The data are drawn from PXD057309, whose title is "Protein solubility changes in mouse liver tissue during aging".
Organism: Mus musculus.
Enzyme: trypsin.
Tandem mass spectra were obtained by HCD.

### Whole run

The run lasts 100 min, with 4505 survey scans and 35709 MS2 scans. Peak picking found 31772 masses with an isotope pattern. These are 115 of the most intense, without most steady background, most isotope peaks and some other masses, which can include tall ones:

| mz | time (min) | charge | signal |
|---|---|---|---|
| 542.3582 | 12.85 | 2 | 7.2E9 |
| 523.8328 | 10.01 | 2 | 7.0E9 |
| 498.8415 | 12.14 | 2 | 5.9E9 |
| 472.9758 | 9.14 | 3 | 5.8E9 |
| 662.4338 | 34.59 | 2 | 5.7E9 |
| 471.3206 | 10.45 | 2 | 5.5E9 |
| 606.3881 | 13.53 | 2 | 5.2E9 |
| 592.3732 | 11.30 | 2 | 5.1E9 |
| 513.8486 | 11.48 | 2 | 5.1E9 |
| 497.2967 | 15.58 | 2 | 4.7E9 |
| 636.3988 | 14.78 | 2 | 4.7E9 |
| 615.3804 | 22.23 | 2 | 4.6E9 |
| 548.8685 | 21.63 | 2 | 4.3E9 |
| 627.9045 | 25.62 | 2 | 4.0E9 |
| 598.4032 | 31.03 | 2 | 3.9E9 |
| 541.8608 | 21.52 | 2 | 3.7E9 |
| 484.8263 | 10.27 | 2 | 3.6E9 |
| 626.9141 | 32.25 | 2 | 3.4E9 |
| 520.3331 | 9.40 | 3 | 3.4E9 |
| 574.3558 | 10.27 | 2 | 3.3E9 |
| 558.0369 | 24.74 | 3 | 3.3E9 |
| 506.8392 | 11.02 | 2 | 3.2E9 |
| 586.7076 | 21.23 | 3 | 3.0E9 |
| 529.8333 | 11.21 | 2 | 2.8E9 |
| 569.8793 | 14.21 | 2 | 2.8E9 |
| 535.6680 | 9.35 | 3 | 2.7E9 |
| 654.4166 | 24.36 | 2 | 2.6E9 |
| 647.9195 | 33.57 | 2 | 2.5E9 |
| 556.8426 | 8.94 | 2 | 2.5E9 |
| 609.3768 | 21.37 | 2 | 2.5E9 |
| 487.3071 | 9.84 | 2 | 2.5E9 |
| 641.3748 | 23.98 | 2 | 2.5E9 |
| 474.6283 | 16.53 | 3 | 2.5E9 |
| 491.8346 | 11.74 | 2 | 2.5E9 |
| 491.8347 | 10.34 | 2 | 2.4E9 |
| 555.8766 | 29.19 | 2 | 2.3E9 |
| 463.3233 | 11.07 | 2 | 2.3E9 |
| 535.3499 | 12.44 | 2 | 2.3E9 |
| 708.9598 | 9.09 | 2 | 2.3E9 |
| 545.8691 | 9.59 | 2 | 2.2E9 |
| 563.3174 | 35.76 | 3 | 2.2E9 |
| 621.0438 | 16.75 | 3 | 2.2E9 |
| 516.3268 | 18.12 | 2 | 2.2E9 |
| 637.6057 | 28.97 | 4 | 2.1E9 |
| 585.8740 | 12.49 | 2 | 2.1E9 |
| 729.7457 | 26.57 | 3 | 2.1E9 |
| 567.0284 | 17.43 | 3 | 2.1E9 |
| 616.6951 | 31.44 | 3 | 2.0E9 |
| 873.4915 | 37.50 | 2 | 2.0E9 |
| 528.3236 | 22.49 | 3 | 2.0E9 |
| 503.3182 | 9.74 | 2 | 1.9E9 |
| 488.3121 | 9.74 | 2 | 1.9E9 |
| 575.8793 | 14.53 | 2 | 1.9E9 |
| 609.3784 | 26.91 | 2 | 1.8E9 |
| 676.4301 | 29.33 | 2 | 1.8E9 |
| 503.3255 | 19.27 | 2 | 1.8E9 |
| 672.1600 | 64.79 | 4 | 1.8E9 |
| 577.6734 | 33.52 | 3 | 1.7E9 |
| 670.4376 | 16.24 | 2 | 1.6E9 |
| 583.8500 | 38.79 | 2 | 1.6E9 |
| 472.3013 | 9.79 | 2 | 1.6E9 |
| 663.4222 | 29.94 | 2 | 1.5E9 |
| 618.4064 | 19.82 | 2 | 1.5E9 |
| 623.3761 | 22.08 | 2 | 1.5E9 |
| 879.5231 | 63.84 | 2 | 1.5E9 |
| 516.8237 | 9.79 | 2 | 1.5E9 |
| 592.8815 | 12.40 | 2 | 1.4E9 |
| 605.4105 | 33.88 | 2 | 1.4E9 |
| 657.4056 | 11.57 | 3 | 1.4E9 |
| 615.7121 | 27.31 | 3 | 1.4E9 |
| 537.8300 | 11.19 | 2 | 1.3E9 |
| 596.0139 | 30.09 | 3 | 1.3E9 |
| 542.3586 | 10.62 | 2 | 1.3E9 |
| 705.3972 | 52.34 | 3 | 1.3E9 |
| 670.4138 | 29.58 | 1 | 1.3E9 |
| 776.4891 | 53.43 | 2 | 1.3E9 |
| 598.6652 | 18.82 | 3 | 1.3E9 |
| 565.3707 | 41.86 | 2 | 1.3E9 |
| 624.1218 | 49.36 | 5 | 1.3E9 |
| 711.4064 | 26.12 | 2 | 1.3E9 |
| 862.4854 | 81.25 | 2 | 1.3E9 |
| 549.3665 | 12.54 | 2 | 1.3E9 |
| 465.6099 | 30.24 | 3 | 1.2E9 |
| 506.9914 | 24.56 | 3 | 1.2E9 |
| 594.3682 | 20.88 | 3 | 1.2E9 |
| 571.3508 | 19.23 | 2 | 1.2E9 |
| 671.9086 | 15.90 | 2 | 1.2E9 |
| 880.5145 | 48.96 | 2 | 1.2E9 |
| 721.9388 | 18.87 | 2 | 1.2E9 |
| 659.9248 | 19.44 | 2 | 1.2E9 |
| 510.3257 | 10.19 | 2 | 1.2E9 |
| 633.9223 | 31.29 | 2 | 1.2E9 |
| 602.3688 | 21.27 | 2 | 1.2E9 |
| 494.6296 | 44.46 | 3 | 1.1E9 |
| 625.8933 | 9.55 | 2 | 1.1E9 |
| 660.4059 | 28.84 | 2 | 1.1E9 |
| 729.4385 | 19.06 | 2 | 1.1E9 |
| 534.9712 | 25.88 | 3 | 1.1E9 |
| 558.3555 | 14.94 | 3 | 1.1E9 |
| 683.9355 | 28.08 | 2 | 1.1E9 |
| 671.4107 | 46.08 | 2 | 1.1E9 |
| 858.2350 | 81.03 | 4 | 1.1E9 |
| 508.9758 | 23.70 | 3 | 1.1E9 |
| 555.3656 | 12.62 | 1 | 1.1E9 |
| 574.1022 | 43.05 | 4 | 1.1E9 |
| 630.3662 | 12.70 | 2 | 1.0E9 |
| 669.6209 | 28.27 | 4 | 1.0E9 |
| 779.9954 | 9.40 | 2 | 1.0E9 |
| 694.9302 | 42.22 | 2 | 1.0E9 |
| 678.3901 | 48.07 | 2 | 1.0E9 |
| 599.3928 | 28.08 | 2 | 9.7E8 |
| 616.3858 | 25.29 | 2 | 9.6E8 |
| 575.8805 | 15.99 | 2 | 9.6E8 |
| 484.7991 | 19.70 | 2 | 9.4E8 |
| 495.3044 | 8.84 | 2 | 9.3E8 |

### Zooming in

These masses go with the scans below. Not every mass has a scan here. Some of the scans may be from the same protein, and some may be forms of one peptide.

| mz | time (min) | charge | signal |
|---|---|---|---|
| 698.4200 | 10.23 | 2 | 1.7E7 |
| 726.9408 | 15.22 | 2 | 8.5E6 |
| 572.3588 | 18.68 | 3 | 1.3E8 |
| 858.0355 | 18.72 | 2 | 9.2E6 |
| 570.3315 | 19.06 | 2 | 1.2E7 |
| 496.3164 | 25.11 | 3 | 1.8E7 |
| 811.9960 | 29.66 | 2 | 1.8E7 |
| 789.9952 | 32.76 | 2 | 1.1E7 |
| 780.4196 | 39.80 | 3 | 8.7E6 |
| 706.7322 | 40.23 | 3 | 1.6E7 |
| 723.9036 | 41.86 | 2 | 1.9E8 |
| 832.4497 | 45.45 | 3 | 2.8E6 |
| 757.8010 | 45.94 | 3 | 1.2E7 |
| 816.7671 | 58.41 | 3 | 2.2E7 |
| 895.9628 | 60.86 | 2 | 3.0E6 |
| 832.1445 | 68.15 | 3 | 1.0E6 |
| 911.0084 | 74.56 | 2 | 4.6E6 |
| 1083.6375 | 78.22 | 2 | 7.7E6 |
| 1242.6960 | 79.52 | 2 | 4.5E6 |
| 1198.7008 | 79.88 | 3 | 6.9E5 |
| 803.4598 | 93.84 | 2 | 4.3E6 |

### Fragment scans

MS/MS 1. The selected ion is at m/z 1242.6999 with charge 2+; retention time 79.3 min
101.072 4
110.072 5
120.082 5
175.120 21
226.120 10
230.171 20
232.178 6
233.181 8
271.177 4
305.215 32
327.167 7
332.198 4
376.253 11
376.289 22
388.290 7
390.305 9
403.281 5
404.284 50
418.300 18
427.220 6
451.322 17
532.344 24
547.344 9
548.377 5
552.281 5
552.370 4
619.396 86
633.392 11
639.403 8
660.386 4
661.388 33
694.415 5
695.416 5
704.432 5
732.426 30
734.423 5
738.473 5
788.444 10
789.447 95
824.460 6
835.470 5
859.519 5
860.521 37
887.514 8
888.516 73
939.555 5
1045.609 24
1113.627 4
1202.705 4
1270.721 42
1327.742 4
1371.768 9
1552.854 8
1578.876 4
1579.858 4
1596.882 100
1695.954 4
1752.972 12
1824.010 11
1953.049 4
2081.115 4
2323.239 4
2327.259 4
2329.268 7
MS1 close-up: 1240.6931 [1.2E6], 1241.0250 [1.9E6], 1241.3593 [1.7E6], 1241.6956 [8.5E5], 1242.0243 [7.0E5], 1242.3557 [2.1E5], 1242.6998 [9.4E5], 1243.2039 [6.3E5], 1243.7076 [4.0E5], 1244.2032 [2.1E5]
Leading candidate: [+304.2071]-VQEAGVPQTPQPLTDAFLLR, 99%
From: Alpha-tocopherol transfer protein (Ttpa, Q8BWP5)
Fragment matches:
- 1596.882: y14
- 789.447: b5
- 619.396: y5
- 888.516: b6
- 404.284: b1
- 1270.721: y11
- 860.521: a6
- 661.388: b3
- 305.215: cleaved tag
- 732.426: b4
- 532.344: b2
- 1045.609: y9
- 376.289: a1
- 175.120: y1
- 1752.972: y16
- 1824.010: y17
- 633.392: a3
- 226.120: internal-PQ
- 1371.768: y12
- 327.167: internal-PQT
- 427.220: internal-PLTD
- 734.423: y6
- 120.082: imm(F)
- 552.281: internal-PQTPQ
- 835.470: y7
- 704.432: a4
- 2081.115: y19
- 1578.876: y14-H2O
- 1953.049: y18
- 1695.954: y15
- 1579.858: y14-NH3
- 1113.627: b8
- 271.177: y2-NH3
- 332.198: internal-AFL
- 101.072: imm(Q)

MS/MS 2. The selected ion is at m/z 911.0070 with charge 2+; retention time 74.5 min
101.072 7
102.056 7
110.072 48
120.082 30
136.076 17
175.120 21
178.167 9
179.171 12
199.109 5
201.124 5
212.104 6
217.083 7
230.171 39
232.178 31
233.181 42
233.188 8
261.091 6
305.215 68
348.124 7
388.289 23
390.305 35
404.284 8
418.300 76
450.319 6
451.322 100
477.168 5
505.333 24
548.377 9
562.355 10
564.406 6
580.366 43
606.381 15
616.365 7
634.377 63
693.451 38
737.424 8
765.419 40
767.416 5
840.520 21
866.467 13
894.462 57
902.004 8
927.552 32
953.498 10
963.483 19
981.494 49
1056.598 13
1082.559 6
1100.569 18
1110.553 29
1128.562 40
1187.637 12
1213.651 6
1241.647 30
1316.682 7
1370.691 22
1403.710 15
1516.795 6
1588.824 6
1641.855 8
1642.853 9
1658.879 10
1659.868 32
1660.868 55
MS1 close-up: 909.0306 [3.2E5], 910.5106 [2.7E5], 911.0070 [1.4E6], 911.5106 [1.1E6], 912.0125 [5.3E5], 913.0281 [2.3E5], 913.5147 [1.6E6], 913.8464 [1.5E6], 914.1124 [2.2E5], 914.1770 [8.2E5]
Leading candidate: [+304.2071]-LSEMESFLEK[+304.2071], 99%
From: U3 small nucleolar ribonucleoprotein protein MPP10 (Mphosph10, Q810V0)
Fragment matches:
- 451.322: y1
- 418.300: b1
- 305.215: cleaved tag
- 634.377: b3
- 894.462: b5
- 981.494: b6
- 580.366: y2
- 1128.562: b7
- 765.419: b4
- 693.451: y3
- 390.305: a1
- 927.552: y5
- 1241.647: b8
- 120.082: imm(F)
- 1110.553: b7-H2O
- 505.333: b2
- 1370.691: b9
- 840.520: y4
- 963.483: b6-H2O
- 1100.569: a7
- 606.381: a3
- 1403.710: y9
- 866.467: a5
- 1056.598: y6
- 1187.637: y7
- 953.498: a6
- 562.355: y2-H2O
- 902.004: precursor-H2O++
- 737.424: a4
- 217.083: internal-SE
- 616.365: b3-H2O
- 102.056: imm(E)
- 1316.682: y8
- 348.124: internal-SEM
- 1213.651: a8
- 261.091: internal-EM
- 477.168: internal-SEME

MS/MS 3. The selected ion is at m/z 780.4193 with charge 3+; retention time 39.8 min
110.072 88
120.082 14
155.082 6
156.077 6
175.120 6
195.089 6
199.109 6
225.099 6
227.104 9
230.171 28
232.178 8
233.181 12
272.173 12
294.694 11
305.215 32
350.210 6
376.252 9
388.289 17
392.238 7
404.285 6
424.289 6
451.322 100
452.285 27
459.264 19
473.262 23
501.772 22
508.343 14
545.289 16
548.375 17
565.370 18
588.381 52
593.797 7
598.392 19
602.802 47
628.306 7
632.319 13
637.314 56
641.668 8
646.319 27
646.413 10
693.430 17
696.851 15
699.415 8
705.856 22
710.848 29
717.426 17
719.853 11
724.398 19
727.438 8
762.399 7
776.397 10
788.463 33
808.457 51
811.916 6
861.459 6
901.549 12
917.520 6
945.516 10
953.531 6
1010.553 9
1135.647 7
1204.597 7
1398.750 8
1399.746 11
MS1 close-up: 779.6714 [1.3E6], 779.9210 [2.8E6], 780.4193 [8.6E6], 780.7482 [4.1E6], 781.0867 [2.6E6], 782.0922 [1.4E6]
Leading candidate: [+304.2071]-FLQDHGSDSFLAEHK[+304.2071], 99%
From: Peptidyl-prolyl cis-trans isomerase FKBP3 (Fkbp3, Q62446)
Fragment matches:
- 451.322: y1
- 110.072: imm(H)
- 637.314: b9-H2O++
- 588.381: y2
- 808.457: b4
- 602.802: b8++
- 788.463: y4
- 305.215: cleaved tag
- 710.848: b10-H2O++
- 646.319: b9++
- 452.285: b1
- 473.262: b5++
- 501.772: b6++
- 565.370: b2
- 717.426: y3
- 693.430: b3
- 545.289: b7++
- 120.082: imm(F)
- 901.549: y5
- 294.694: y2++
- 719.853: b10++
- 776.397: b11++
- 945.516: b5
- 699.415: y3-H2O
- 1135.647: y7
- 1204.597: b8
- 593.797: b8-H2O++
- 424.289: a1
- 350.210: y3-H2O++
- 811.916: b12++
- 195.089: internal-HG
- 917.520: a5

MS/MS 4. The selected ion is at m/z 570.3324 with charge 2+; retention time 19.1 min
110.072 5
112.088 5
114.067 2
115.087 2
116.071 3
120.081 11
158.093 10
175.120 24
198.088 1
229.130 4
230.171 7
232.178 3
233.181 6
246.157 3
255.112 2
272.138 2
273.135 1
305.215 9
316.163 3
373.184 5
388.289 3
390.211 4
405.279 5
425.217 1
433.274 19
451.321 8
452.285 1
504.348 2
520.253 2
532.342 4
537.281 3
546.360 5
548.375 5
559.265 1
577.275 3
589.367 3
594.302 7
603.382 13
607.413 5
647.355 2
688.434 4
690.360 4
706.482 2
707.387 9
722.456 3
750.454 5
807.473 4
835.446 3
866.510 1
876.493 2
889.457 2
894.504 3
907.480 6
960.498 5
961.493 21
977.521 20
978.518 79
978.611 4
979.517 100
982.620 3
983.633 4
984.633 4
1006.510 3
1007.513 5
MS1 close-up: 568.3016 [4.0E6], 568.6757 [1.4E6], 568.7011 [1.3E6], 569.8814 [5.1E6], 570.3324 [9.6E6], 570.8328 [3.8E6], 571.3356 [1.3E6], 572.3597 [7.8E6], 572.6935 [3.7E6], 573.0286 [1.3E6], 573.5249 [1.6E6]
Leading candidate: [+304.2071]-QLGFGSAR, 99%
From: Lysyl oxidase homolog 4 (Loxl4, Q924C6)
Fragment matches:
- 175.120: y1
- 433.274: b1
- 603.382: b3
- 120.081: imm(F)
- 158.093: y1-NH3
- 305.215: cleaved tag
- 707.387: y7
- 594.302: y6
- 112.088: imm(R-NH3)
- 373.184: y4-NH3
- 750.454: b4
- 546.360: b2
- 405.279: a1
- 807.473: b5
- 229.130: y2-NH3
- 690.360: y7-NH3
- 390.211: y4
- 577.275: y6-NH3
- 537.281: y5
- 246.157: y2
- 316.163: y3-NH3
- 894.504: b6
- 722.456: a4
- 520.253: y5-NH3
- 876.493: b6-H2O
- 866.510: a6

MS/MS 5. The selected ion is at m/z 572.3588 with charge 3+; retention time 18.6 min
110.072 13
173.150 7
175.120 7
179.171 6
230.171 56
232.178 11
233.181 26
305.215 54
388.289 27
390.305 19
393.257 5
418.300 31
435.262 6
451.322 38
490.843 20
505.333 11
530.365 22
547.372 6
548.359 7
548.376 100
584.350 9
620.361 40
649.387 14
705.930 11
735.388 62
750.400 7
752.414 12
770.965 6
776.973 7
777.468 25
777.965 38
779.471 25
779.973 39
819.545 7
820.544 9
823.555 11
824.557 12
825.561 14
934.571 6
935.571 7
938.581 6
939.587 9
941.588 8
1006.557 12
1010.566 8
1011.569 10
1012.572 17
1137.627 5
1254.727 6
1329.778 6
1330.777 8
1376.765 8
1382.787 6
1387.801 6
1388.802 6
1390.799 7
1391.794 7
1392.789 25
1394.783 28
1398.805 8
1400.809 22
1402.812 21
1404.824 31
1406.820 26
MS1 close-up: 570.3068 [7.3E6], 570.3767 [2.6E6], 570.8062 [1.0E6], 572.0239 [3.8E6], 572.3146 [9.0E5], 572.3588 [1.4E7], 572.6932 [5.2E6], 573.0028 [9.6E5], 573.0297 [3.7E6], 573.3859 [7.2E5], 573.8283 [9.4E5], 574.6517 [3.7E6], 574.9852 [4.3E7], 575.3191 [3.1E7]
Leading candidate: [+304.2071]-LSDDK[+304.2071]PK[+304.2071], 99%
From: Peptidyl-prolyl cis-trans isomerase FKBP3 (Fkbp3, Q62446)
Fragment matches:
- 548.376: y2
- 735.388: b4
- 305.215: cleaved tag
- 620.361: b3
- 451.322: y1
- 418.300: b1
- 530.365: y2-H2O
- 490.843: y3++
- 390.305: a1
- 649.387: y6++
- 505.333: b2
- 584.350: b5++
- 548.359: y4++
- 750.400: internal-SDDK[+304.2071]

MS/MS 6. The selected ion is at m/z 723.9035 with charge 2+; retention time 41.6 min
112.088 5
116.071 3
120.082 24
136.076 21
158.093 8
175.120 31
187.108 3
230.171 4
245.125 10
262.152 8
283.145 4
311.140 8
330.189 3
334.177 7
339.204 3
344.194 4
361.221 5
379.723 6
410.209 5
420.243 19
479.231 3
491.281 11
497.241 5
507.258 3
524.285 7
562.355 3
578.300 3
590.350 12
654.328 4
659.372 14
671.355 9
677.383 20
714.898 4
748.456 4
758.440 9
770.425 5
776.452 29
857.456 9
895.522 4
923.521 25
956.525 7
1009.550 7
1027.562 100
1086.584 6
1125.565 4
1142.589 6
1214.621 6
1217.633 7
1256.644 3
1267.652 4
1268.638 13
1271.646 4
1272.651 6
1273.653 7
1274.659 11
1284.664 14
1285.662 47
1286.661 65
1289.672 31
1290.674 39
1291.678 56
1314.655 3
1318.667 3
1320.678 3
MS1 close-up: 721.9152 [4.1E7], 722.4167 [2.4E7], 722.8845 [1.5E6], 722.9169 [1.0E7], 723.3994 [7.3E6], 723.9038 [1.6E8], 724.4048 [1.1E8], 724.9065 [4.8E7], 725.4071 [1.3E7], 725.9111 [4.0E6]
Leading candidate: [+304.2071]-DAVSVFYVSR, 99%
From: Long-chain fatty acid transport protein 2 (Slc27a2, O35488)
Fragment matches:
- 1027.562: y9
- 175.120: y1
- 776.452: b5
- 923.521: b6
- 120.082: imm(F)
- 136.076: imm(Y)
- 677.383: b4
- 420.243: b1
- 659.372: b4-H2O
- 590.350: b3
- 491.281: b2
- 245.125: y2-NH3
- 857.456: y7
- 671.355: y5
- 758.440: b5-H2O
- 311.140: internal-FY
- 158.093: y1-NH3
- 262.152: y2
- 524.285: y4
- 334.177: internal-SVF
- 956.525: y8
- 1009.550: y9-H2O
- 1086.584: b7
- 112.088: imm(R-NH3)
- 361.221: y3
- 497.241: internal-SVFY
- 770.425: y6
- 410.209: internal-VFY
- 895.522: a6
- 654.328: y5-NH3
- 283.145: internal-FY-CO
- 748.456: a5
- 344.194: y3-NH3
- 714.898: precursor-H2O++
- 187.108: internal-VS
- 562.355: a3
- 507.258: y4-NH3

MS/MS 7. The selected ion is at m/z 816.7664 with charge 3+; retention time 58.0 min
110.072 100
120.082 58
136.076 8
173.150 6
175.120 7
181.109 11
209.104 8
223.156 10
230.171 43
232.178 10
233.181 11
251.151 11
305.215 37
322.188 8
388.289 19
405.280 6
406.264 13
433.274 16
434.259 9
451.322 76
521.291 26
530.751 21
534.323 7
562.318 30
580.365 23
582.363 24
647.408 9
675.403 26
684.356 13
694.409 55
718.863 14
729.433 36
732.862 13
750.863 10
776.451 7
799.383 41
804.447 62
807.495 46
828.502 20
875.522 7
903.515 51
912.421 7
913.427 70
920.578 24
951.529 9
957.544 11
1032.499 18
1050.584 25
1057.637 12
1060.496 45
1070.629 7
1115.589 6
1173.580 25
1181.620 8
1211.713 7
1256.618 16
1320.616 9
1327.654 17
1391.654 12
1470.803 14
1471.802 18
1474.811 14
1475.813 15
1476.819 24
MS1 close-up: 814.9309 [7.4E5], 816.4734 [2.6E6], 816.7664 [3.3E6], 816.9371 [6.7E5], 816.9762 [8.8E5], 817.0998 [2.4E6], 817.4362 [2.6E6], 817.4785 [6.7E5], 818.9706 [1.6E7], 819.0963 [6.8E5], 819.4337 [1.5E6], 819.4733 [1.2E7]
Leading candidate: [+304.2071]-TDYDNFLM[+15.9949]AHLINEK[+304.2071], 99%
From: Major urinary protein 11 (Mup11, P04938) (or a close relative)
Fragment matches:
- 110.072: imm(H)
- 451.322: y1
- 913.427: b5
- 120.082: imm(F)
- 694.409: y3
- 807.495: y4
- 1060.496: b6
- 799.383: b4
- 305.215: cleaved tag
- 521.291: b2
- 1173.580: b7
- 920.578: y5
- 580.365: y2
- 1032.499: a6
- 1327.654: b9-CH4SO
- 1256.618: b8-CH4SO
- 684.356: b3
- 406.264: b1
- 1391.654: b9
- 1057.637: y6
- 181.109: internal-AH-CO
- 251.151: internal-HL
- 223.156: internal-HL-CO
- 1320.616: b8
- 209.104: internal-AH
- 136.076: imm(Y)
- 322.188: internal-AHL
- 1211.713: y8-CH4SO

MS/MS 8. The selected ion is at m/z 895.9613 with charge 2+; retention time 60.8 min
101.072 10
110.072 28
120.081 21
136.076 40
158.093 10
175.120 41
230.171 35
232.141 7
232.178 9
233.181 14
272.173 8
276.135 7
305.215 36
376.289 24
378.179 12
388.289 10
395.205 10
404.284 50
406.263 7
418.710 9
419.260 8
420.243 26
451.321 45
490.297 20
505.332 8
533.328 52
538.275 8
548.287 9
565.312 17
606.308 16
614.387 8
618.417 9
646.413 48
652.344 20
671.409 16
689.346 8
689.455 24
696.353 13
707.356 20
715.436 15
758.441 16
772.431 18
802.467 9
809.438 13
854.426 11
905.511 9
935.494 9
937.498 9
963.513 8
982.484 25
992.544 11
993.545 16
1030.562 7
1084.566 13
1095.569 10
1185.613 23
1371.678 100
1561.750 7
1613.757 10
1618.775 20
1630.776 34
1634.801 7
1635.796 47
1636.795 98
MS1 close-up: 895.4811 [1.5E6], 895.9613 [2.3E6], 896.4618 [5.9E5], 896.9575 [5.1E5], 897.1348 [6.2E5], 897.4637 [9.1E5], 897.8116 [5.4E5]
Leading candidate: [+304.2071]-DGETFQLMGLYGR, 99%
From: Major urinary protein 11 (Mup11, P04938) (or a close relative)
Fragment matches:
- 1371.678: y12
- 175.120: y1
- 136.076: imm(Y)
- 305.215: cleaved tag
- 420.243: b1
- 982.484: b6
- 1185.613: y10
- 120.081: imm(F)
- 707.356: b4
- 565.312: y5
- 606.308: b3
- 809.438: y7
- 1084.566: y9
- 696.353: y6
- 378.179: y3-NH3
- 854.426: b5
- 1095.569: b7
- 158.093: y1-NH3
- 395.205: y3
- 101.072: imm(Q)
- 937.498: y8
- 548.287: y5-NH3
- 689.346: b4-H2O
- 232.141: y2

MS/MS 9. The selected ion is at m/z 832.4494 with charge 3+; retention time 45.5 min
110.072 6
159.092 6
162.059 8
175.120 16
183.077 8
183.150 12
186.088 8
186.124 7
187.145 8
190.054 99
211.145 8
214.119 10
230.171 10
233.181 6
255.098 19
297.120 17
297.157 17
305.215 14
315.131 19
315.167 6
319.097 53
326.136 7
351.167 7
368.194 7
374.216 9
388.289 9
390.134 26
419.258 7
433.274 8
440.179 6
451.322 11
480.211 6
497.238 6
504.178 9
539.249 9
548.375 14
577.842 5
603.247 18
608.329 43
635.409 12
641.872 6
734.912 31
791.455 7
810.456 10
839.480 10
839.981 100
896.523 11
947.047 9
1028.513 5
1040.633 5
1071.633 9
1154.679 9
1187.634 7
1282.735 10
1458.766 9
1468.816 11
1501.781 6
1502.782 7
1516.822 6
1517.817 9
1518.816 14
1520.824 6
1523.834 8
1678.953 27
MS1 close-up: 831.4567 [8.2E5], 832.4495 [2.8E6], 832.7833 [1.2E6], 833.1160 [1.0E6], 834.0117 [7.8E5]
Leading candidate: [+42.0106]-M[+15.9949]EANVTIPIWQNK[+304.2071]PHGAAR, 99%
From: Mitochondrial fission regulator 1-like (Mtfr1l, Q9CWE0)
Fragment matches:
- 839.981: y12++
- 190.054: b1
- 319.097: b2
- 608.329: y6
- 734.912: y10++
- 1678.953: y12
- 390.134: b3
- 255.098: b2-CH4SO
- 315.131: internal-EAN
- 603.247: b5
- 297.120: internal-EAN-H2O
- 297.157: internal-NVT-H2O
- 175.120: y1
- 305.215: cleaved tag
- 183.150: internal-IP-CO
- 1468.816: y10
- 896.523: y13++
- 1282.735: y9
- 214.119: internal-NV
- 539.249: b5-CH4SO
- 374.216: y4
- 1071.633: internal-PIWQNK[+304.2071]
- 504.178: b4
- 1154.679: y8
- 947.047: y14++
- 211.145: internal-IP
- 162.059: a1
- 186.088: internal-AN
- 186.124: internal-NV-CO
- 326.136: b3-CH4SO
- 791.455: y11++
- 440.179: b4-CH4SO
- 110.072: imm(H)
- 641.872: y9++
- 315.167: internal-NVT
- 159.092: imm(W)
- 577.842: y8++
- 1040.633: y7

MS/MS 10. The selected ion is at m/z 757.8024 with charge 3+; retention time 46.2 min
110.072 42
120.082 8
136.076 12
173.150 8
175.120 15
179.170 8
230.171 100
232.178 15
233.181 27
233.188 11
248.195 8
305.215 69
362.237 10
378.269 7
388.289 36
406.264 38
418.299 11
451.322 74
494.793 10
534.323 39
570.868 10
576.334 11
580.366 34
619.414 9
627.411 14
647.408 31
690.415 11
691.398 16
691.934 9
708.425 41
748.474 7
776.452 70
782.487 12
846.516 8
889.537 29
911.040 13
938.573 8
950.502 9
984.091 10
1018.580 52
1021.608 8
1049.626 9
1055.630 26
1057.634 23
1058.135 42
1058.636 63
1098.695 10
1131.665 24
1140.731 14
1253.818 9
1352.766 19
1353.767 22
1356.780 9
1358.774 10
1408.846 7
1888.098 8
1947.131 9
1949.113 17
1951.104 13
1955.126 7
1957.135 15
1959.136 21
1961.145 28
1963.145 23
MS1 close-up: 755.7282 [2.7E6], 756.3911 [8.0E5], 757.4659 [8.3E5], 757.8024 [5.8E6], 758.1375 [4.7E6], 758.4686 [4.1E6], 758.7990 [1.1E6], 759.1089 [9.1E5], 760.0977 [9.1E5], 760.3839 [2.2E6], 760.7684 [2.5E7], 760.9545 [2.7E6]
Leading candidate: [+304.2071]-TQLELELK[+304.2071]QEK[+304.2071], 99%
From: Isoform 2 of Protein RUFY3 (Rufy3, Q9D394-2) (or a close relative)
Fragment matches:
- 451.322: y1
- 776.452: b4
- 305.215: cleaved tag
- 1018.580: b6
- 708.425: y3
- 534.323: b2
- 406.264: b1
- 580.366: y2
- 647.408: b3
- 889.537: b5
- 1131.665: b7
- 691.398: y3-NH3
- 1140.731: y4
- 627.411: y5++
- 911.040: b10++
- 782.487: b8++
- 690.415: y3-H2O
- 570.868: y4++
- 619.414: a3
- 1253.818: y5
- 691.934: y6++
- 846.516: b9++
- 378.269: a1
- 748.474: y7++

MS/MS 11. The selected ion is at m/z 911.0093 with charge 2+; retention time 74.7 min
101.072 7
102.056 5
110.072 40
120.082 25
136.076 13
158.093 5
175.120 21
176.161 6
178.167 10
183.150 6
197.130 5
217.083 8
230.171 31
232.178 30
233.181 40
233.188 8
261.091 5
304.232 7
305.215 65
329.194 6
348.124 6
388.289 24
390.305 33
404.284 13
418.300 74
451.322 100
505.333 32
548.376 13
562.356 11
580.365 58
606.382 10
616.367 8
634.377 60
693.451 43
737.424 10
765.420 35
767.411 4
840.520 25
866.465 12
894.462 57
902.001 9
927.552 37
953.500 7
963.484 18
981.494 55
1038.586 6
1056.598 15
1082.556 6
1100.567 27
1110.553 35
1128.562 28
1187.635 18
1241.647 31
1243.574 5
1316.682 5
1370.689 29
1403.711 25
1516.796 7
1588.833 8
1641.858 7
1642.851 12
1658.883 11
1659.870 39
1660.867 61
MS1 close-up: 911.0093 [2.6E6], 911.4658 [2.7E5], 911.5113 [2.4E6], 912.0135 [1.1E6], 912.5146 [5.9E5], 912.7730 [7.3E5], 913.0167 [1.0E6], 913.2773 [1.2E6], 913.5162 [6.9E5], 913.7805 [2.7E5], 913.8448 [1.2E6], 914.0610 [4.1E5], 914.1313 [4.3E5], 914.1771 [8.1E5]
The same precursor as scan 2 and at about the same time. Shared peaks include scan 2's y2, y3, y4, y5, y6, y7, y8 and y9.
Leading candidate: [+304.2071]-LSEMESFLEK[+304.2071], 99%
From: U3 small nucleolar ribonucleoprotein protein MPP10 (Mphosph10, Q810V0)
Fragment matches:
- 451.322: y1
- 418.300: b1
- 305.215: cleaved tag
- 634.377: b3
- 580.365: y2
- 894.462: b5
- 981.494: b6
- 693.451: y3
- 927.552: y5
- 765.420: b4
- 1110.553: b7-H2O
- 390.305: a1
- 505.333: b2
- 1241.647: b8
- 1370.689: b9
- 1128.562: b7
- 1100.567: a7
- 840.520: y4
- 120.082: imm(F)
- 1403.711: y9
- 963.484: b6-H2O
- 1187.635: y7
- 1056.598: y6
- 866.465: a5
- 562.356: y2-H2O
- 606.382: a3
- 737.424: a4
- 902.001: precursor-H2O++
- 217.083: internal-SE
- 616.367: b3-H2O
- 953.500: a6
- 348.124: internal-SEM
- 1038.586: y6-H2O
- 261.091: internal-EM
- 1316.682: y8
- 102.056: imm(E)

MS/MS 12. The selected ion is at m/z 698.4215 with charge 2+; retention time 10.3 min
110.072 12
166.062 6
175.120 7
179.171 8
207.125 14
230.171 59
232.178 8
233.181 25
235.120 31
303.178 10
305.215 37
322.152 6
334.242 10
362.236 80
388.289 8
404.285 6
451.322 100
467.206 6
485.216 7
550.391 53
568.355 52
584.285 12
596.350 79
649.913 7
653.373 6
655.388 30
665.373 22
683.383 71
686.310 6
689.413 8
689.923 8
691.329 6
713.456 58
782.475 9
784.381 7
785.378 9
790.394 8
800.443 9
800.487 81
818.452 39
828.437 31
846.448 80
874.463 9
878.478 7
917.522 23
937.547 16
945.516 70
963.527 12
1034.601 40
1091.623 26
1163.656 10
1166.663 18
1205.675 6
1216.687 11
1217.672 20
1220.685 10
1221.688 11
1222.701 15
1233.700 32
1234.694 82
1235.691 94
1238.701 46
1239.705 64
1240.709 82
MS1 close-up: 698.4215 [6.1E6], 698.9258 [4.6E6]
Leading candidate: [+304.2071]-GPHSYVK[+304.2071], 99%
From: Lathosterol oxidase (Sc5d, O88822)
Fragment matches:
- 451.322: y1
- 800.487: y4
- 846.448: b5
- 362.236: b1
- 596.350: b3
- 683.383: b4
- 945.516: b6
- 713.456: y3
- 550.391: y2
- 568.355: a3
- 1034.601: y6
- 818.452: a5
- 305.215: cleaved tag
- 235.120: internal-PH
- 828.437: b5-H2O
- 655.388: a4
- 917.522: a6
- 665.373: b4-H2O
- 937.547: y5
- 207.125: internal-PH-CO
- 584.285: internal-PHSYV
- 110.072: imm(H)
- 334.242: a1
- 782.475: y4-H2O
- 689.413: precursor-H2O++
- 485.216: internal-PHSY
- 322.152: internal-PHS

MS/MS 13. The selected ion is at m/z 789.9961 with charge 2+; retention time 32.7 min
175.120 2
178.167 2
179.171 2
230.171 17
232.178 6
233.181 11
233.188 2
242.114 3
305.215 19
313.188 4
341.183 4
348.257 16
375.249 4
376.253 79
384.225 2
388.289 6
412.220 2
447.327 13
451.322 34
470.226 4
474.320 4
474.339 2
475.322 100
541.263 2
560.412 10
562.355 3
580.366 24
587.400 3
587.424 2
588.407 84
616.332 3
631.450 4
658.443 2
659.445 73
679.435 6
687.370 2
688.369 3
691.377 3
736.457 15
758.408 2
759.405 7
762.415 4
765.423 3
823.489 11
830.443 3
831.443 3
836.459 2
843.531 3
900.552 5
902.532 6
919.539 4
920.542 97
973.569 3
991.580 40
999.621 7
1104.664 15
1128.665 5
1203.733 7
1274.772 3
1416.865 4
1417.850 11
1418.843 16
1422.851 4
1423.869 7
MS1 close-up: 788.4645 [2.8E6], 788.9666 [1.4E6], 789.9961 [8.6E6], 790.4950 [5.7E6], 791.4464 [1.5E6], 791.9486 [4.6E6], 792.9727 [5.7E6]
Leading candidate: [+304.2071]-AVIAPSGVEK[+304.2071], 99%
From: NADH dehydrogenase [ubiquinone] 1 beta subcomplex subunit 11, mitochondrial (Ndufb11, O09111)
Fragment matches:
- 475.322: b2
- 920.542: y6
- 588.407: b3
- 376.253: b1
- 659.445: b4
- 991.580: y7
- 451.322: y1
- 580.366: y2
- 305.215: cleaved tag
- 348.257: a1
- 1104.664: y8
- 736.457: y4
- 447.327: a2
- 823.489: y5
- 560.412: a3
- 1203.733: y9
- 999.621: b8
- 679.435: y3
- 902.532: y6-H2O
- 1128.665: b9
- 900.552: b7
- 470.226: internal-PSGVE
- 341.183: internal-PSGV
- 631.450: a4
- 843.531: b6
- 973.569: y7-H2O
- 242.114: internal-PSG
- 562.355: y2-H2O

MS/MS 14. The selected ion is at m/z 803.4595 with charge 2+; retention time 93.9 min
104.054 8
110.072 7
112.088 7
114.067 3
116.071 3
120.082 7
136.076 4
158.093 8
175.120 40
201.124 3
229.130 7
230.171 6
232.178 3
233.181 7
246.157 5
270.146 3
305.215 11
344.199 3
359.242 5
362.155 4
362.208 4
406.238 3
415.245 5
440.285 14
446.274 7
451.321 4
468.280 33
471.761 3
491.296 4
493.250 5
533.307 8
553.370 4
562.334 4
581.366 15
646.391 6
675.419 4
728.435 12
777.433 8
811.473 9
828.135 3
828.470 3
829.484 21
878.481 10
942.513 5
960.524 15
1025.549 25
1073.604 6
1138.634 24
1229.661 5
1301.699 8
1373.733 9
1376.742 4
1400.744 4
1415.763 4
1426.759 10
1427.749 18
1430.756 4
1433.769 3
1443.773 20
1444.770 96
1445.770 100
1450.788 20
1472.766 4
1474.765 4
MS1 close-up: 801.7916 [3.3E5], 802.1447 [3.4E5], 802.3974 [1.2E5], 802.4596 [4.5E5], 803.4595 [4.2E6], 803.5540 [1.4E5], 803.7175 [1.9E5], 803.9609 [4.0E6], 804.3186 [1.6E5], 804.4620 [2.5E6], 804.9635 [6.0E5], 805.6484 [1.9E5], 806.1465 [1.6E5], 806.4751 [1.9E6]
Leading candidate: [+304.2071]-YIFTMLSSLAR, 99%
From: DNA topoisomerase 2-beta (Top2b, Q64511)
Fragment matches:
- 175.120: y1
- 468.280: b1
- 1025.549: y9
- 1138.634: y10
- 829.484: b4
- 581.366: b2
- 960.524: b5
- 440.285: a1
- 728.435: b3
- 305.215: cleaved tag
- 878.481: y8
- 811.473: b4-H2O
- 777.433: y7
- 104.054: imm(M)
- 533.307: y5
- 158.093: y1-NH3
- 446.274: y4
- 120.082: imm(F)
- 112.088: imm(R-NH3)
- 229.130: y2-NH3
- 646.391: y6
- 1073.604: b6
- 493.250: internal-IFTM
- 359.242: y3
- 246.157: y2
- 1229.661: b8-H2O
- 942.513: b5-H2O
- 136.076: imm(Y)
- 362.208: internal-IFT
- 553.370: a2
- 201.124: internal-LS
- 344.199: internal-IFT-H2O

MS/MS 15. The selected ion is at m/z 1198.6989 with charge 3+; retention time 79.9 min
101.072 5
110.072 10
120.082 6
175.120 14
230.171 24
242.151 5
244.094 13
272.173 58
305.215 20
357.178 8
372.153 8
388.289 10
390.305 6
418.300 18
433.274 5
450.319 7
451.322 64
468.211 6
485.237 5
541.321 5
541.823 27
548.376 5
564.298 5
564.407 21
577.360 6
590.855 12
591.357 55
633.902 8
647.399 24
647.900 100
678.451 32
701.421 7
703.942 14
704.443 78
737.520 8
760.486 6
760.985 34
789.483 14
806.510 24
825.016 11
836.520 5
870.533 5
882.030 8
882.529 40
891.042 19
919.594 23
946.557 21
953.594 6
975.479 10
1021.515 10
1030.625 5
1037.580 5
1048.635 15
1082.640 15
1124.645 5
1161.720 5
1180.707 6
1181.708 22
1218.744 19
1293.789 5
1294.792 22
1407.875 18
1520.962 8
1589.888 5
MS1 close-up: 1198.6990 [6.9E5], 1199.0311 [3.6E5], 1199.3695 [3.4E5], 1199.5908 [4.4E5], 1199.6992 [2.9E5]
Leading candidate: [+304.2071]-K[+304.2071]SEEVLLLQDQINEQGLEIQNLK[+304.2071], 99%
From: Golgb1 protein (Golgb1, B2RWW2)
Fragment matches:
- 647.900: b6++
- 704.443: b7++
- 451.322: y1
- 591.357: b5++
- 882.529: b10++
- 760.985: b8++
- 678.451: y3
- 541.823: b4++
- 806.510: y4
- 919.594: y5
- 1294.792: b6
- 1181.708: b5
- 946.557: b11++
- 564.407: y2
- 305.215: cleaved tag
- 1218.744: y8
- 1407.875: b7
- 1082.640: b4
- 1048.635: y6
- 789.483: y4-NH3
- 244.094: internal-QD
- 825.016: b9++
- 1520.962: b8
- 357.178: internal-LQD
- 737.520: b1
- 372.153: internal-QDQ
- 953.594: b3
- 242.151: internal-LQ
- 101.072: imm(Q)
- 485.237: internal-LQDQ
- 1124.645: b14++
- 1589.888: y11
- 1161.720: y7
- 1030.625: y6-H2O

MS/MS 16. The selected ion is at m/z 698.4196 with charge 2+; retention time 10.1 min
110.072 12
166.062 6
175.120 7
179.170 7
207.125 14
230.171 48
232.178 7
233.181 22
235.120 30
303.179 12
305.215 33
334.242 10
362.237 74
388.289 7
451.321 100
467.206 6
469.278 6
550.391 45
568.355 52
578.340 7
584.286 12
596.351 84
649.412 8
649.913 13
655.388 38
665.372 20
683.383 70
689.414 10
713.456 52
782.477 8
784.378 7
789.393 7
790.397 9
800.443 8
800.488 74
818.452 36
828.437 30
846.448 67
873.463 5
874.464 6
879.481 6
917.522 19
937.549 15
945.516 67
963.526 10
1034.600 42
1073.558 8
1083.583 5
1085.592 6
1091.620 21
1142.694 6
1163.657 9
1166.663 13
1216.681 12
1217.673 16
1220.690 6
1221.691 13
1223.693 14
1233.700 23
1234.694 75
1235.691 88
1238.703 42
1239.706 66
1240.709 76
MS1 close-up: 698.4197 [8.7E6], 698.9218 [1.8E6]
The same precursor as scan 12 and at about the same time. Recurring here: that scan's b5, b6, y1, y2, y3, y4, y5 and y6.
Leading candidate: [+304.2071]-GPHSYVK[+304.2071], 99%
From: Lathosterol oxidase (Sc5d, O88822)
Fragment matches:
- 451.321: y1
- 596.351: b3
- 362.237: b1
- 800.488: y4
- 683.383: b4
- 846.448: b5
- 945.516: b6
- 713.456: y3
- 568.355: a3
- 550.391: y2
- 1034.600: y6
- 655.388: a4
- 818.452: a5
- 305.215: cleaved tag
- 828.437: b5-H2O
- 235.120: internal-PH
- 665.372: b4-H2O
- 917.522: a6
- 937.549: y5
- 207.125: internal-PH-CO
- 110.072: imm(H)
- 584.286: internal-PHSYV
- 334.242: a1
- 689.414: precursor-H2O++
- 782.477: y4-H2O
- 578.340: b3-H2O
- 469.278: y5++

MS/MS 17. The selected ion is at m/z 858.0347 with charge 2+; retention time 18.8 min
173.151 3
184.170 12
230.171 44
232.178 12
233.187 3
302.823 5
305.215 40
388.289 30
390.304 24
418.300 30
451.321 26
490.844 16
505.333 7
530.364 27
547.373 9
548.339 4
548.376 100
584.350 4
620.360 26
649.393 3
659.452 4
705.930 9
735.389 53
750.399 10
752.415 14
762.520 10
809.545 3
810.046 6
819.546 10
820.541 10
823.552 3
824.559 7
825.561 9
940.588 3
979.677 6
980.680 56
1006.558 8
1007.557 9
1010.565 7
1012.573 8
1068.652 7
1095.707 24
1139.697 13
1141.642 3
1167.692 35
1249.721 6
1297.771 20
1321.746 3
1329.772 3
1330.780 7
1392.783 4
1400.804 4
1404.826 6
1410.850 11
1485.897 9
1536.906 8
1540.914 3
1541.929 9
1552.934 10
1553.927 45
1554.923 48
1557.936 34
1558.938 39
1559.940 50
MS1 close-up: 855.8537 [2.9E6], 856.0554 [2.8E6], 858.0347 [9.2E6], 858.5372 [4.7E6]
The same neutral mass as scan 5, in a different charge state and at about the same time. Recurring here: scan 5's b1, b2, b3, b4, b5++, y1, y2 and y6++.
Leading candidate: [+304.2071]-LSDDK[+304.2071]PK[+304.2071], 99%
From: Peptidyl-prolyl cis-trans isomerase FKBP3 (Fkbp3, Q62446)
Fragment matches:
- 548.376: y2
- 980.680: y3
- 735.389: b4
- 305.215: cleaved tag
- 1167.692: b5
- 418.300: b1
- 530.364: y2-H2O
- 620.360: b3
- 451.321: y1
- 390.304: a1
- 1095.707: y4
- 1297.771: y6
- 1139.697: a5
- 750.399: internal-SDDK[+304.2071]
- 505.333: b2
- 584.350: b5++
- 649.393: y6++

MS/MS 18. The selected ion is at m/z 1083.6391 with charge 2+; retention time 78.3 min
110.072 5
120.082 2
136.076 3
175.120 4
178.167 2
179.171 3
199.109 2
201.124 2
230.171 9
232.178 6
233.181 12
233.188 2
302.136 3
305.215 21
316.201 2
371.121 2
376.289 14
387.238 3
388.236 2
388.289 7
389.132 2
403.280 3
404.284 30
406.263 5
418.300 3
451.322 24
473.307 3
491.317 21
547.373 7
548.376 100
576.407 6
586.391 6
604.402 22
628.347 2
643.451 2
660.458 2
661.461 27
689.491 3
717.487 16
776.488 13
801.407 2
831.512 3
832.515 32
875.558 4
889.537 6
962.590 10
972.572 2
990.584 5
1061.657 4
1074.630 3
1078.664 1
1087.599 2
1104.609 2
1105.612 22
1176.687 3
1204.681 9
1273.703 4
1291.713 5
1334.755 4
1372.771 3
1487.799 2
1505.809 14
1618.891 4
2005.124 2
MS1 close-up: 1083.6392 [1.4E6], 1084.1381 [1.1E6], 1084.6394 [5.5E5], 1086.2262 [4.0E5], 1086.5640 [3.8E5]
Leading candidate: [+304.2071]-VSLLDGTDVSVDLPK[+304.2071], 99%
From: Band 4.1-like protein 5 (Epb41l5, Q8BGS1)
Fragment matches:
- 548.376: y2
- 832.515: b5
- 404.284: b1
- 661.461: y3
- 451.322: y1
- 604.402: b3
- 1105.612: b8
- 305.215: cleaved tag
- 491.317: b2
- 717.487: b4
- 1505.809: b12
- 376.289: a1
- 776.488: y4
- 962.590: y6
- 1204.681: b9
- 576.407: a3
- 889.537: b6
- 586.391: b3-H2O
- 1291.713: b10
- 990.584: b7
- 1334.755: y10
- 875.558: y5
- 1273.703: b10-H2O
- 1618.891: b13
- 1061.657: y7
- 302.136: internal-DVS
- 473.307: b2-H2O
- 1176.687: y8
- 1372.771: b11-H2O
- 689.491: a4
- 1074.630: precursor-H2O++
- 1487.799: b12-H2O
- 389.132: internal-DGTD
- 201.124: internal-SL
- 643.451: y3-H2O
- 1087.599: b8-H2O
- 972.572: b7-H2O

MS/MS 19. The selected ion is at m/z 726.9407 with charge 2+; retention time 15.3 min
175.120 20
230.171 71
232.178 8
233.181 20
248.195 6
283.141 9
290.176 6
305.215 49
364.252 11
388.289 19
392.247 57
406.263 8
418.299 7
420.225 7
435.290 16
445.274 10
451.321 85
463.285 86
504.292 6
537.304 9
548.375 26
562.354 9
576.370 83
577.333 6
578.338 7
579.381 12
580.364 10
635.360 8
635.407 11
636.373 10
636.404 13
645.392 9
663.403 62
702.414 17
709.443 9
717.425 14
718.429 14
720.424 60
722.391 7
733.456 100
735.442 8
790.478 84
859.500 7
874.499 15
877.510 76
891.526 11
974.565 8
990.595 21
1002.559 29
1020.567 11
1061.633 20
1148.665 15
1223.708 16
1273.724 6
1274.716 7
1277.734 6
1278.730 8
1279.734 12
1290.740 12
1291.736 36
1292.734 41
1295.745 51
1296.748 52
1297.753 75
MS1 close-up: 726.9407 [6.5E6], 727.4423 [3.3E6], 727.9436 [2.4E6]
Leading candidate: [+304.2071]-SALSGPGQK[+304.2071], 99%
From: Glucokinase regulatory protein (Gckr, Q91X44)
Fragment matches:
- 733.456: y4
- 463.285: b2
- 451.321: y1
- 790.478: y5
- 576.370: b3
- 877.510: y6
- 663.403: b4
- 720.424: b5
- 392.247: b1
- 305.215: cleaved tag
- 1002.559: b8
- 548.375: a3
- 990.595: y7
- 1061.633: y8
- 702.414: b5-H2O
- 435.290: a2
- 874.499: b7
- 718.429: precursor-NH3++
- 636.404: y3
- 579.381: y2
- 635.407: a4
- 364.252: a1
- 445.274: b2-H2O
- 645.392: b4-H2O
- 283.141: internal-PGQ
- 562.354: y2-NH3
- 974.565: a8
- 859.500: y6-H2O

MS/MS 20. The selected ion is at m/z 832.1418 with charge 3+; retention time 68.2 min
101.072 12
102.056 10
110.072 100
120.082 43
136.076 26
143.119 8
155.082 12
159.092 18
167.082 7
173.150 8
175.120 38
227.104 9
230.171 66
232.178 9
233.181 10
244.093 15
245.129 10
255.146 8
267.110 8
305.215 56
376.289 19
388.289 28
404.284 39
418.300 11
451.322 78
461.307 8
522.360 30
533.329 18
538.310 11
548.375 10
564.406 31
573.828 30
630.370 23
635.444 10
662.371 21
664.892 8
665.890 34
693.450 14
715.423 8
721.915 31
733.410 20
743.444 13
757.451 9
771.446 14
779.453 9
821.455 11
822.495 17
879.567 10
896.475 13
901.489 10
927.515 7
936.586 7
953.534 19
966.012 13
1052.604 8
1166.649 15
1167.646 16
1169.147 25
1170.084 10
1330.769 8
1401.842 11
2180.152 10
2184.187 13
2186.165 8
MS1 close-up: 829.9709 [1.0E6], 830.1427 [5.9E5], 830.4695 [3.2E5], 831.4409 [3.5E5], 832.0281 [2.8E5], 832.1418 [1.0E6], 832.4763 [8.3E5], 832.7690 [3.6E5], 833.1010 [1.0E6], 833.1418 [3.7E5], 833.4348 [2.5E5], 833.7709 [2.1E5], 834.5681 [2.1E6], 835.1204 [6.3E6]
Leading candidate: [+304.2071]-VEEAYK[+304.2071]NVMEELK[+304.2071], 99%
From: Ceramide transfer protein (Cert1, Q9EQG9)
Fragment matches:
- 451.322: y1
- 305.215: cleaved tag
- 404.284: b1
- 721.915: b7++
- 564.406: y2
- 136.076: imm(Y)
- 662.371: b3
- 733.410: b4
- 953.534: y5
- 376.289: a1
- 533.329: b2
- 822.495: y4
- 1167.646: y7 13C
- 1166.649: y7
- 693.450: y3
- 771.446: b8++
- 896.475: b5
- 966.012: b11++
- 102.056: imm(E)
- 901.489: b10++
- 664.892: b6++
- 1052.604: y6

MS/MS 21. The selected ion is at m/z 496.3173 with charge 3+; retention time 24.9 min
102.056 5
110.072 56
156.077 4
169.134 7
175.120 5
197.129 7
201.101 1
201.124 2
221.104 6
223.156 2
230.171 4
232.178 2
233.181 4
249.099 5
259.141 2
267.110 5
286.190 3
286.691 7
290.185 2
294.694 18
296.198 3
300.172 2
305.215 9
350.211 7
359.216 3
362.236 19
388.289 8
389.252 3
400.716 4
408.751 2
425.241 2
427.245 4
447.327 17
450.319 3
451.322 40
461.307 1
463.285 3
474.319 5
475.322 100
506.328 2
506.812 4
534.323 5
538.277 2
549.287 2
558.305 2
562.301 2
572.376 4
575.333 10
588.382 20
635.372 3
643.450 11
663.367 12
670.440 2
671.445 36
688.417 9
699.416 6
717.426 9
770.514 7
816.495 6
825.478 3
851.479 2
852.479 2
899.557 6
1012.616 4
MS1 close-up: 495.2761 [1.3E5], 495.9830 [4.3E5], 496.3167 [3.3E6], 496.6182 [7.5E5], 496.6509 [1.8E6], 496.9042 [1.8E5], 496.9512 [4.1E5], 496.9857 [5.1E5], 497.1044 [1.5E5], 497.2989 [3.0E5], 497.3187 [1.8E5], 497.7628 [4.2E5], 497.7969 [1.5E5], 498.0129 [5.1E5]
Leading candidate: [+304.2071]-GIPVVEHK[+304.2071], 99%
From: DNA topoisomerase 2-beta (Top2b, Q64511) (or a close relative)
Fragment matches:
- 475.322: b2
- 110.072: imm(H)
- 451.322: y1
- 671.445: b4
- 588.382: y2
- 362.236: b1
- 294.694: y2++
- 447.327: a2
- 643.450: a4
- 717.426: y3
- 305.215: cleaved tag
- 197.129: internal-PV
- 770.514: b5
- 169.134: internal-PV-CO
- 350.211: y3-H2O++
- 699.416: y3-H2O
- 899.557: b6
- 816.495: y4
- 249.099: internal-EH-H2O
- 267.110: internal-EH
- 102.056: imm(E)
- 1012.616: y6
- 506.812: y6++
- 572.376: b3
- 296.198: internal-PVV
- 359.216: y3++
- 425.241: internal-PVVE
- 408.751: y4++
- 562.301: internal-PVVEH

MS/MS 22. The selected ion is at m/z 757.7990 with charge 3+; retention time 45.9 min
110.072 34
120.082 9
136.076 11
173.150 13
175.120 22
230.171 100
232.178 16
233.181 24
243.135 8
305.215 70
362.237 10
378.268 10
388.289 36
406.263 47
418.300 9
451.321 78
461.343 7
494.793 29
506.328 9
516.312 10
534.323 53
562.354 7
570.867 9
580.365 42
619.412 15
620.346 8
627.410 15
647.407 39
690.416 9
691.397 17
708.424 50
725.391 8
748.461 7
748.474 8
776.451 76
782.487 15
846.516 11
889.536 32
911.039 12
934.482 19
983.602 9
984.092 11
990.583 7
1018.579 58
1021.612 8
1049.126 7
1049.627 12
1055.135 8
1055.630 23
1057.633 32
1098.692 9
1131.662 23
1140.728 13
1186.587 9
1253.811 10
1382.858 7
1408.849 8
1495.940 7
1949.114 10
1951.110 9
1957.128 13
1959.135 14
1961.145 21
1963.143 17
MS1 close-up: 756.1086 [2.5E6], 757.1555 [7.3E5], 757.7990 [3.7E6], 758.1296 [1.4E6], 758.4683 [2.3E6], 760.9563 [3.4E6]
Same precursor as scan 10 and at about the same time. The peaks in common include scan 10's y1, y2, y3, y4, y4++, y5, y5++ and y7++.
Leading candidate: [+304.2071]-TQLELELK[+304.2071]QEK[+304.2071], 99%
From: Isoform 2 of Protein RUFY3 (Rufy3, Q9D394-2) (or a close relative)
Fragment matches:
- 451.321: y1
- 776.451: b4
- 305.215: cleaved tag
- 1018.579: b6
- 534.323: b2
- 708.424: y3
- 406.263: b1
- 580.365: y2
- 647.407: b3
- 889.536: b5
- 1131.662: b7
- 691.397: y3-NH3
- 782.487: b8++
- 627.410: y5++
- 619.412: a3
- 1140.728: y4
- 911.039: b10++
- 846.516: b9++
- 1253.811: y5
- 516.312: b2-H2O
- 378.268: a1
- 570.867: y4++
- 690.416: y3-H2O
- 506.328: a2
- 748.474: y7++
- 243.135: internal-LE
- 1382.858: y6
- 562.354: y2-H2O
- 990.583: a6
- 1495.940: y7

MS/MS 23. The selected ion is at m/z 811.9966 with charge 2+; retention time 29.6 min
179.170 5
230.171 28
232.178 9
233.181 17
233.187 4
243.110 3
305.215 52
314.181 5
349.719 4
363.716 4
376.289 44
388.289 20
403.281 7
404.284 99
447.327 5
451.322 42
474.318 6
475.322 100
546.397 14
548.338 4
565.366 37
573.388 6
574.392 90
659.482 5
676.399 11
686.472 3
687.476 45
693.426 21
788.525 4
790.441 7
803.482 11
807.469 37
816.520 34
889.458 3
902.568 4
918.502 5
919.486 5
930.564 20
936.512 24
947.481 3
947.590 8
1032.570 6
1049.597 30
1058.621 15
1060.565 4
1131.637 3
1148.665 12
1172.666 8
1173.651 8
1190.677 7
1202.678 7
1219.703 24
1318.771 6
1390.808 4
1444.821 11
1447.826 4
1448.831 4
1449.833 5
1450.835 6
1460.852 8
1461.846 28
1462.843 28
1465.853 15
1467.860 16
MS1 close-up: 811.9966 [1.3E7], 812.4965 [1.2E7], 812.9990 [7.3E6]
Leading candidate: [+304.2071]-VAVLENQNK[+304.2071], 99%
From: Cyclic AMP-responsive element-binding protein 1 (Creb1, Q01147) (or a close relative)
Fragment matches:
- 475.322: b2
- 404.284: b1
- 574.392: b3
- 305.215: cleaved tag
- 687.476: b4
- 376.289: a1
- 451.322: y1
- 565.366: y2
- 807.469: y4
- 816.520: b5
- 1049.597: y6
- 936.512: y5
- 1219.703: y8
- 693.426: y3
- 930.564: b6
- 1058.621: b7
- 546.397: a3
- 1148.665: y7
- 676.399: y3-NH3
- 803.482: precursor-NH3++
- 1172.666: b8
- 790.441: y4-NH3
- 1202.678: y8-NH3
- 1032.570: y6-NH3
- 447.327: a2
- 919.486: y5-NH3
- 659.482: a4
- 918.502: y5-H2O
- 548.338: y2-NH3
- 788.525: a5
- 902.568: a6
- 243.110: internal-NQ
- 1131.637: y7-NH3

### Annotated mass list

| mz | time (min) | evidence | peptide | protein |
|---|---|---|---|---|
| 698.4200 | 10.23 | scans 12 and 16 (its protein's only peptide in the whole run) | [+304.2071]-GPHSYVK[+304.2071] | Sc5d (rests on one peptide) |
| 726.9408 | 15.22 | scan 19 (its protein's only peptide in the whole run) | [+304.2071]-SALSGPGQK[+304.2071] | Gckr (rests on one peptide) |
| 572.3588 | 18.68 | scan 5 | [+304.2071]-LSDDK[+304.2071]PK[+304.2071] | Fkbp3 |
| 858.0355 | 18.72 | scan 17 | [+304.2071]-LSDDK[+304.2071]PK[+304.2071] | Fkbp3 |
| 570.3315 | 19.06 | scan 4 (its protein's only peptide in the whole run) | [+304.2071]-QLGFGSAR | Loxl4 (rests on one peptide) |
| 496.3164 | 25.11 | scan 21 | [+304.2071]-GIPVVEHK[+304.2071] | Top2b (or a close relative) |
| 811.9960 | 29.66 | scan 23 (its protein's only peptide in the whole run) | [+304.2071]-VAVLENQNK[+304.2071] | Creb1 (or a close relative) (rests on one peptide) |
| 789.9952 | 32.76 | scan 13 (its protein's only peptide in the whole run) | [+304.2071]-AVIAPSGVEK[+304.2071] | Ndufb11 (rests on one peptide) |
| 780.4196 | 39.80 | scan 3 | [+304.2071]-FLQDHGSDSFLAEHK[+304.2071] | Fkbp3 |
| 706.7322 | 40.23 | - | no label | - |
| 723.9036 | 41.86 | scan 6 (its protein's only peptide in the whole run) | [+304.2071]-DAVSVFYVSR | Slc27a2 (rests on one peptide) |
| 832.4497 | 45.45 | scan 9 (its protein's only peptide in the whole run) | [+42.0106]-M[+15.9949]EANVTIPIWQNK[+304.2071]PHGAAR | Mtfr1l (rests on one peptide) |
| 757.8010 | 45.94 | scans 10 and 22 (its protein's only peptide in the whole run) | [+304.2071]-TQLELELK[+304.2071]QEK[+304.2071] | Rufy3 (or a close relative) (rests on one peptide) |
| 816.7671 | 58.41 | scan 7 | [+304.2071]-TDYDNFLM[+15.9949]AHLINEK[+304.2071] | Mup11 (or a close relative) |
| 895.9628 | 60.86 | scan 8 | [+304.2071]-DGETFQLMGLYGR | Mup11 (or a close relative) |
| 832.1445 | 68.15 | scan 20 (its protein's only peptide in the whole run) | [+304.2071]-VEEAYK[+304.2071]NVMEELK[+304.2071] | Cert1 (rests on one peptide) |
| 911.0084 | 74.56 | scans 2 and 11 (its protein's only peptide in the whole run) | [+304.2071]-LSEMESFLEK[+304.2071] | Mphosph10 (rests on one peptide) |
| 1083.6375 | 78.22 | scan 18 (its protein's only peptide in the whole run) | [+304.2071]-VSLLDGTDVSVDLPK[+304.2071] | Epb41l5 (rests on one peptide) |
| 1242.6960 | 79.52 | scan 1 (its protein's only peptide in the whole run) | [+304.2071]-VQEAGVPQTPQPLTDAFLLR | Ttpa (rests on one peptide) |
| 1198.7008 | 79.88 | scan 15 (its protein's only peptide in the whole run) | [+304.2071]-K[+304.2071]SEEVLLLQDQINEQGLEIQNLK[+304.2071] | Golgb1 (rests on one peptide) |
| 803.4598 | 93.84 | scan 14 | [+304.2071]-YIFTMLSSLAR | Top2b |

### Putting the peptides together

- Scans 3, 5 and 17: 2 peptides of Peptidyl-prolyl cis-trans isomerase FKBP3 (Fkbp3, Q62446). These scans cover residues 28-42 and 90-96 of its 224 residues.
- Scans 7 and 8: 2 peptides of Major urinary protein 11 (Mup11, P04938). These scans cover residues 114-141 of its 181 residues. Each could also come from a close relative.
- Scans 14 and 21: 2 peptides of DNA topoisomerase 2-beta (Top2b, Q64511). These scans cover residues 133-140 and 814-824 of its 1612 residues. 1 of the peptides could also come from a close relative.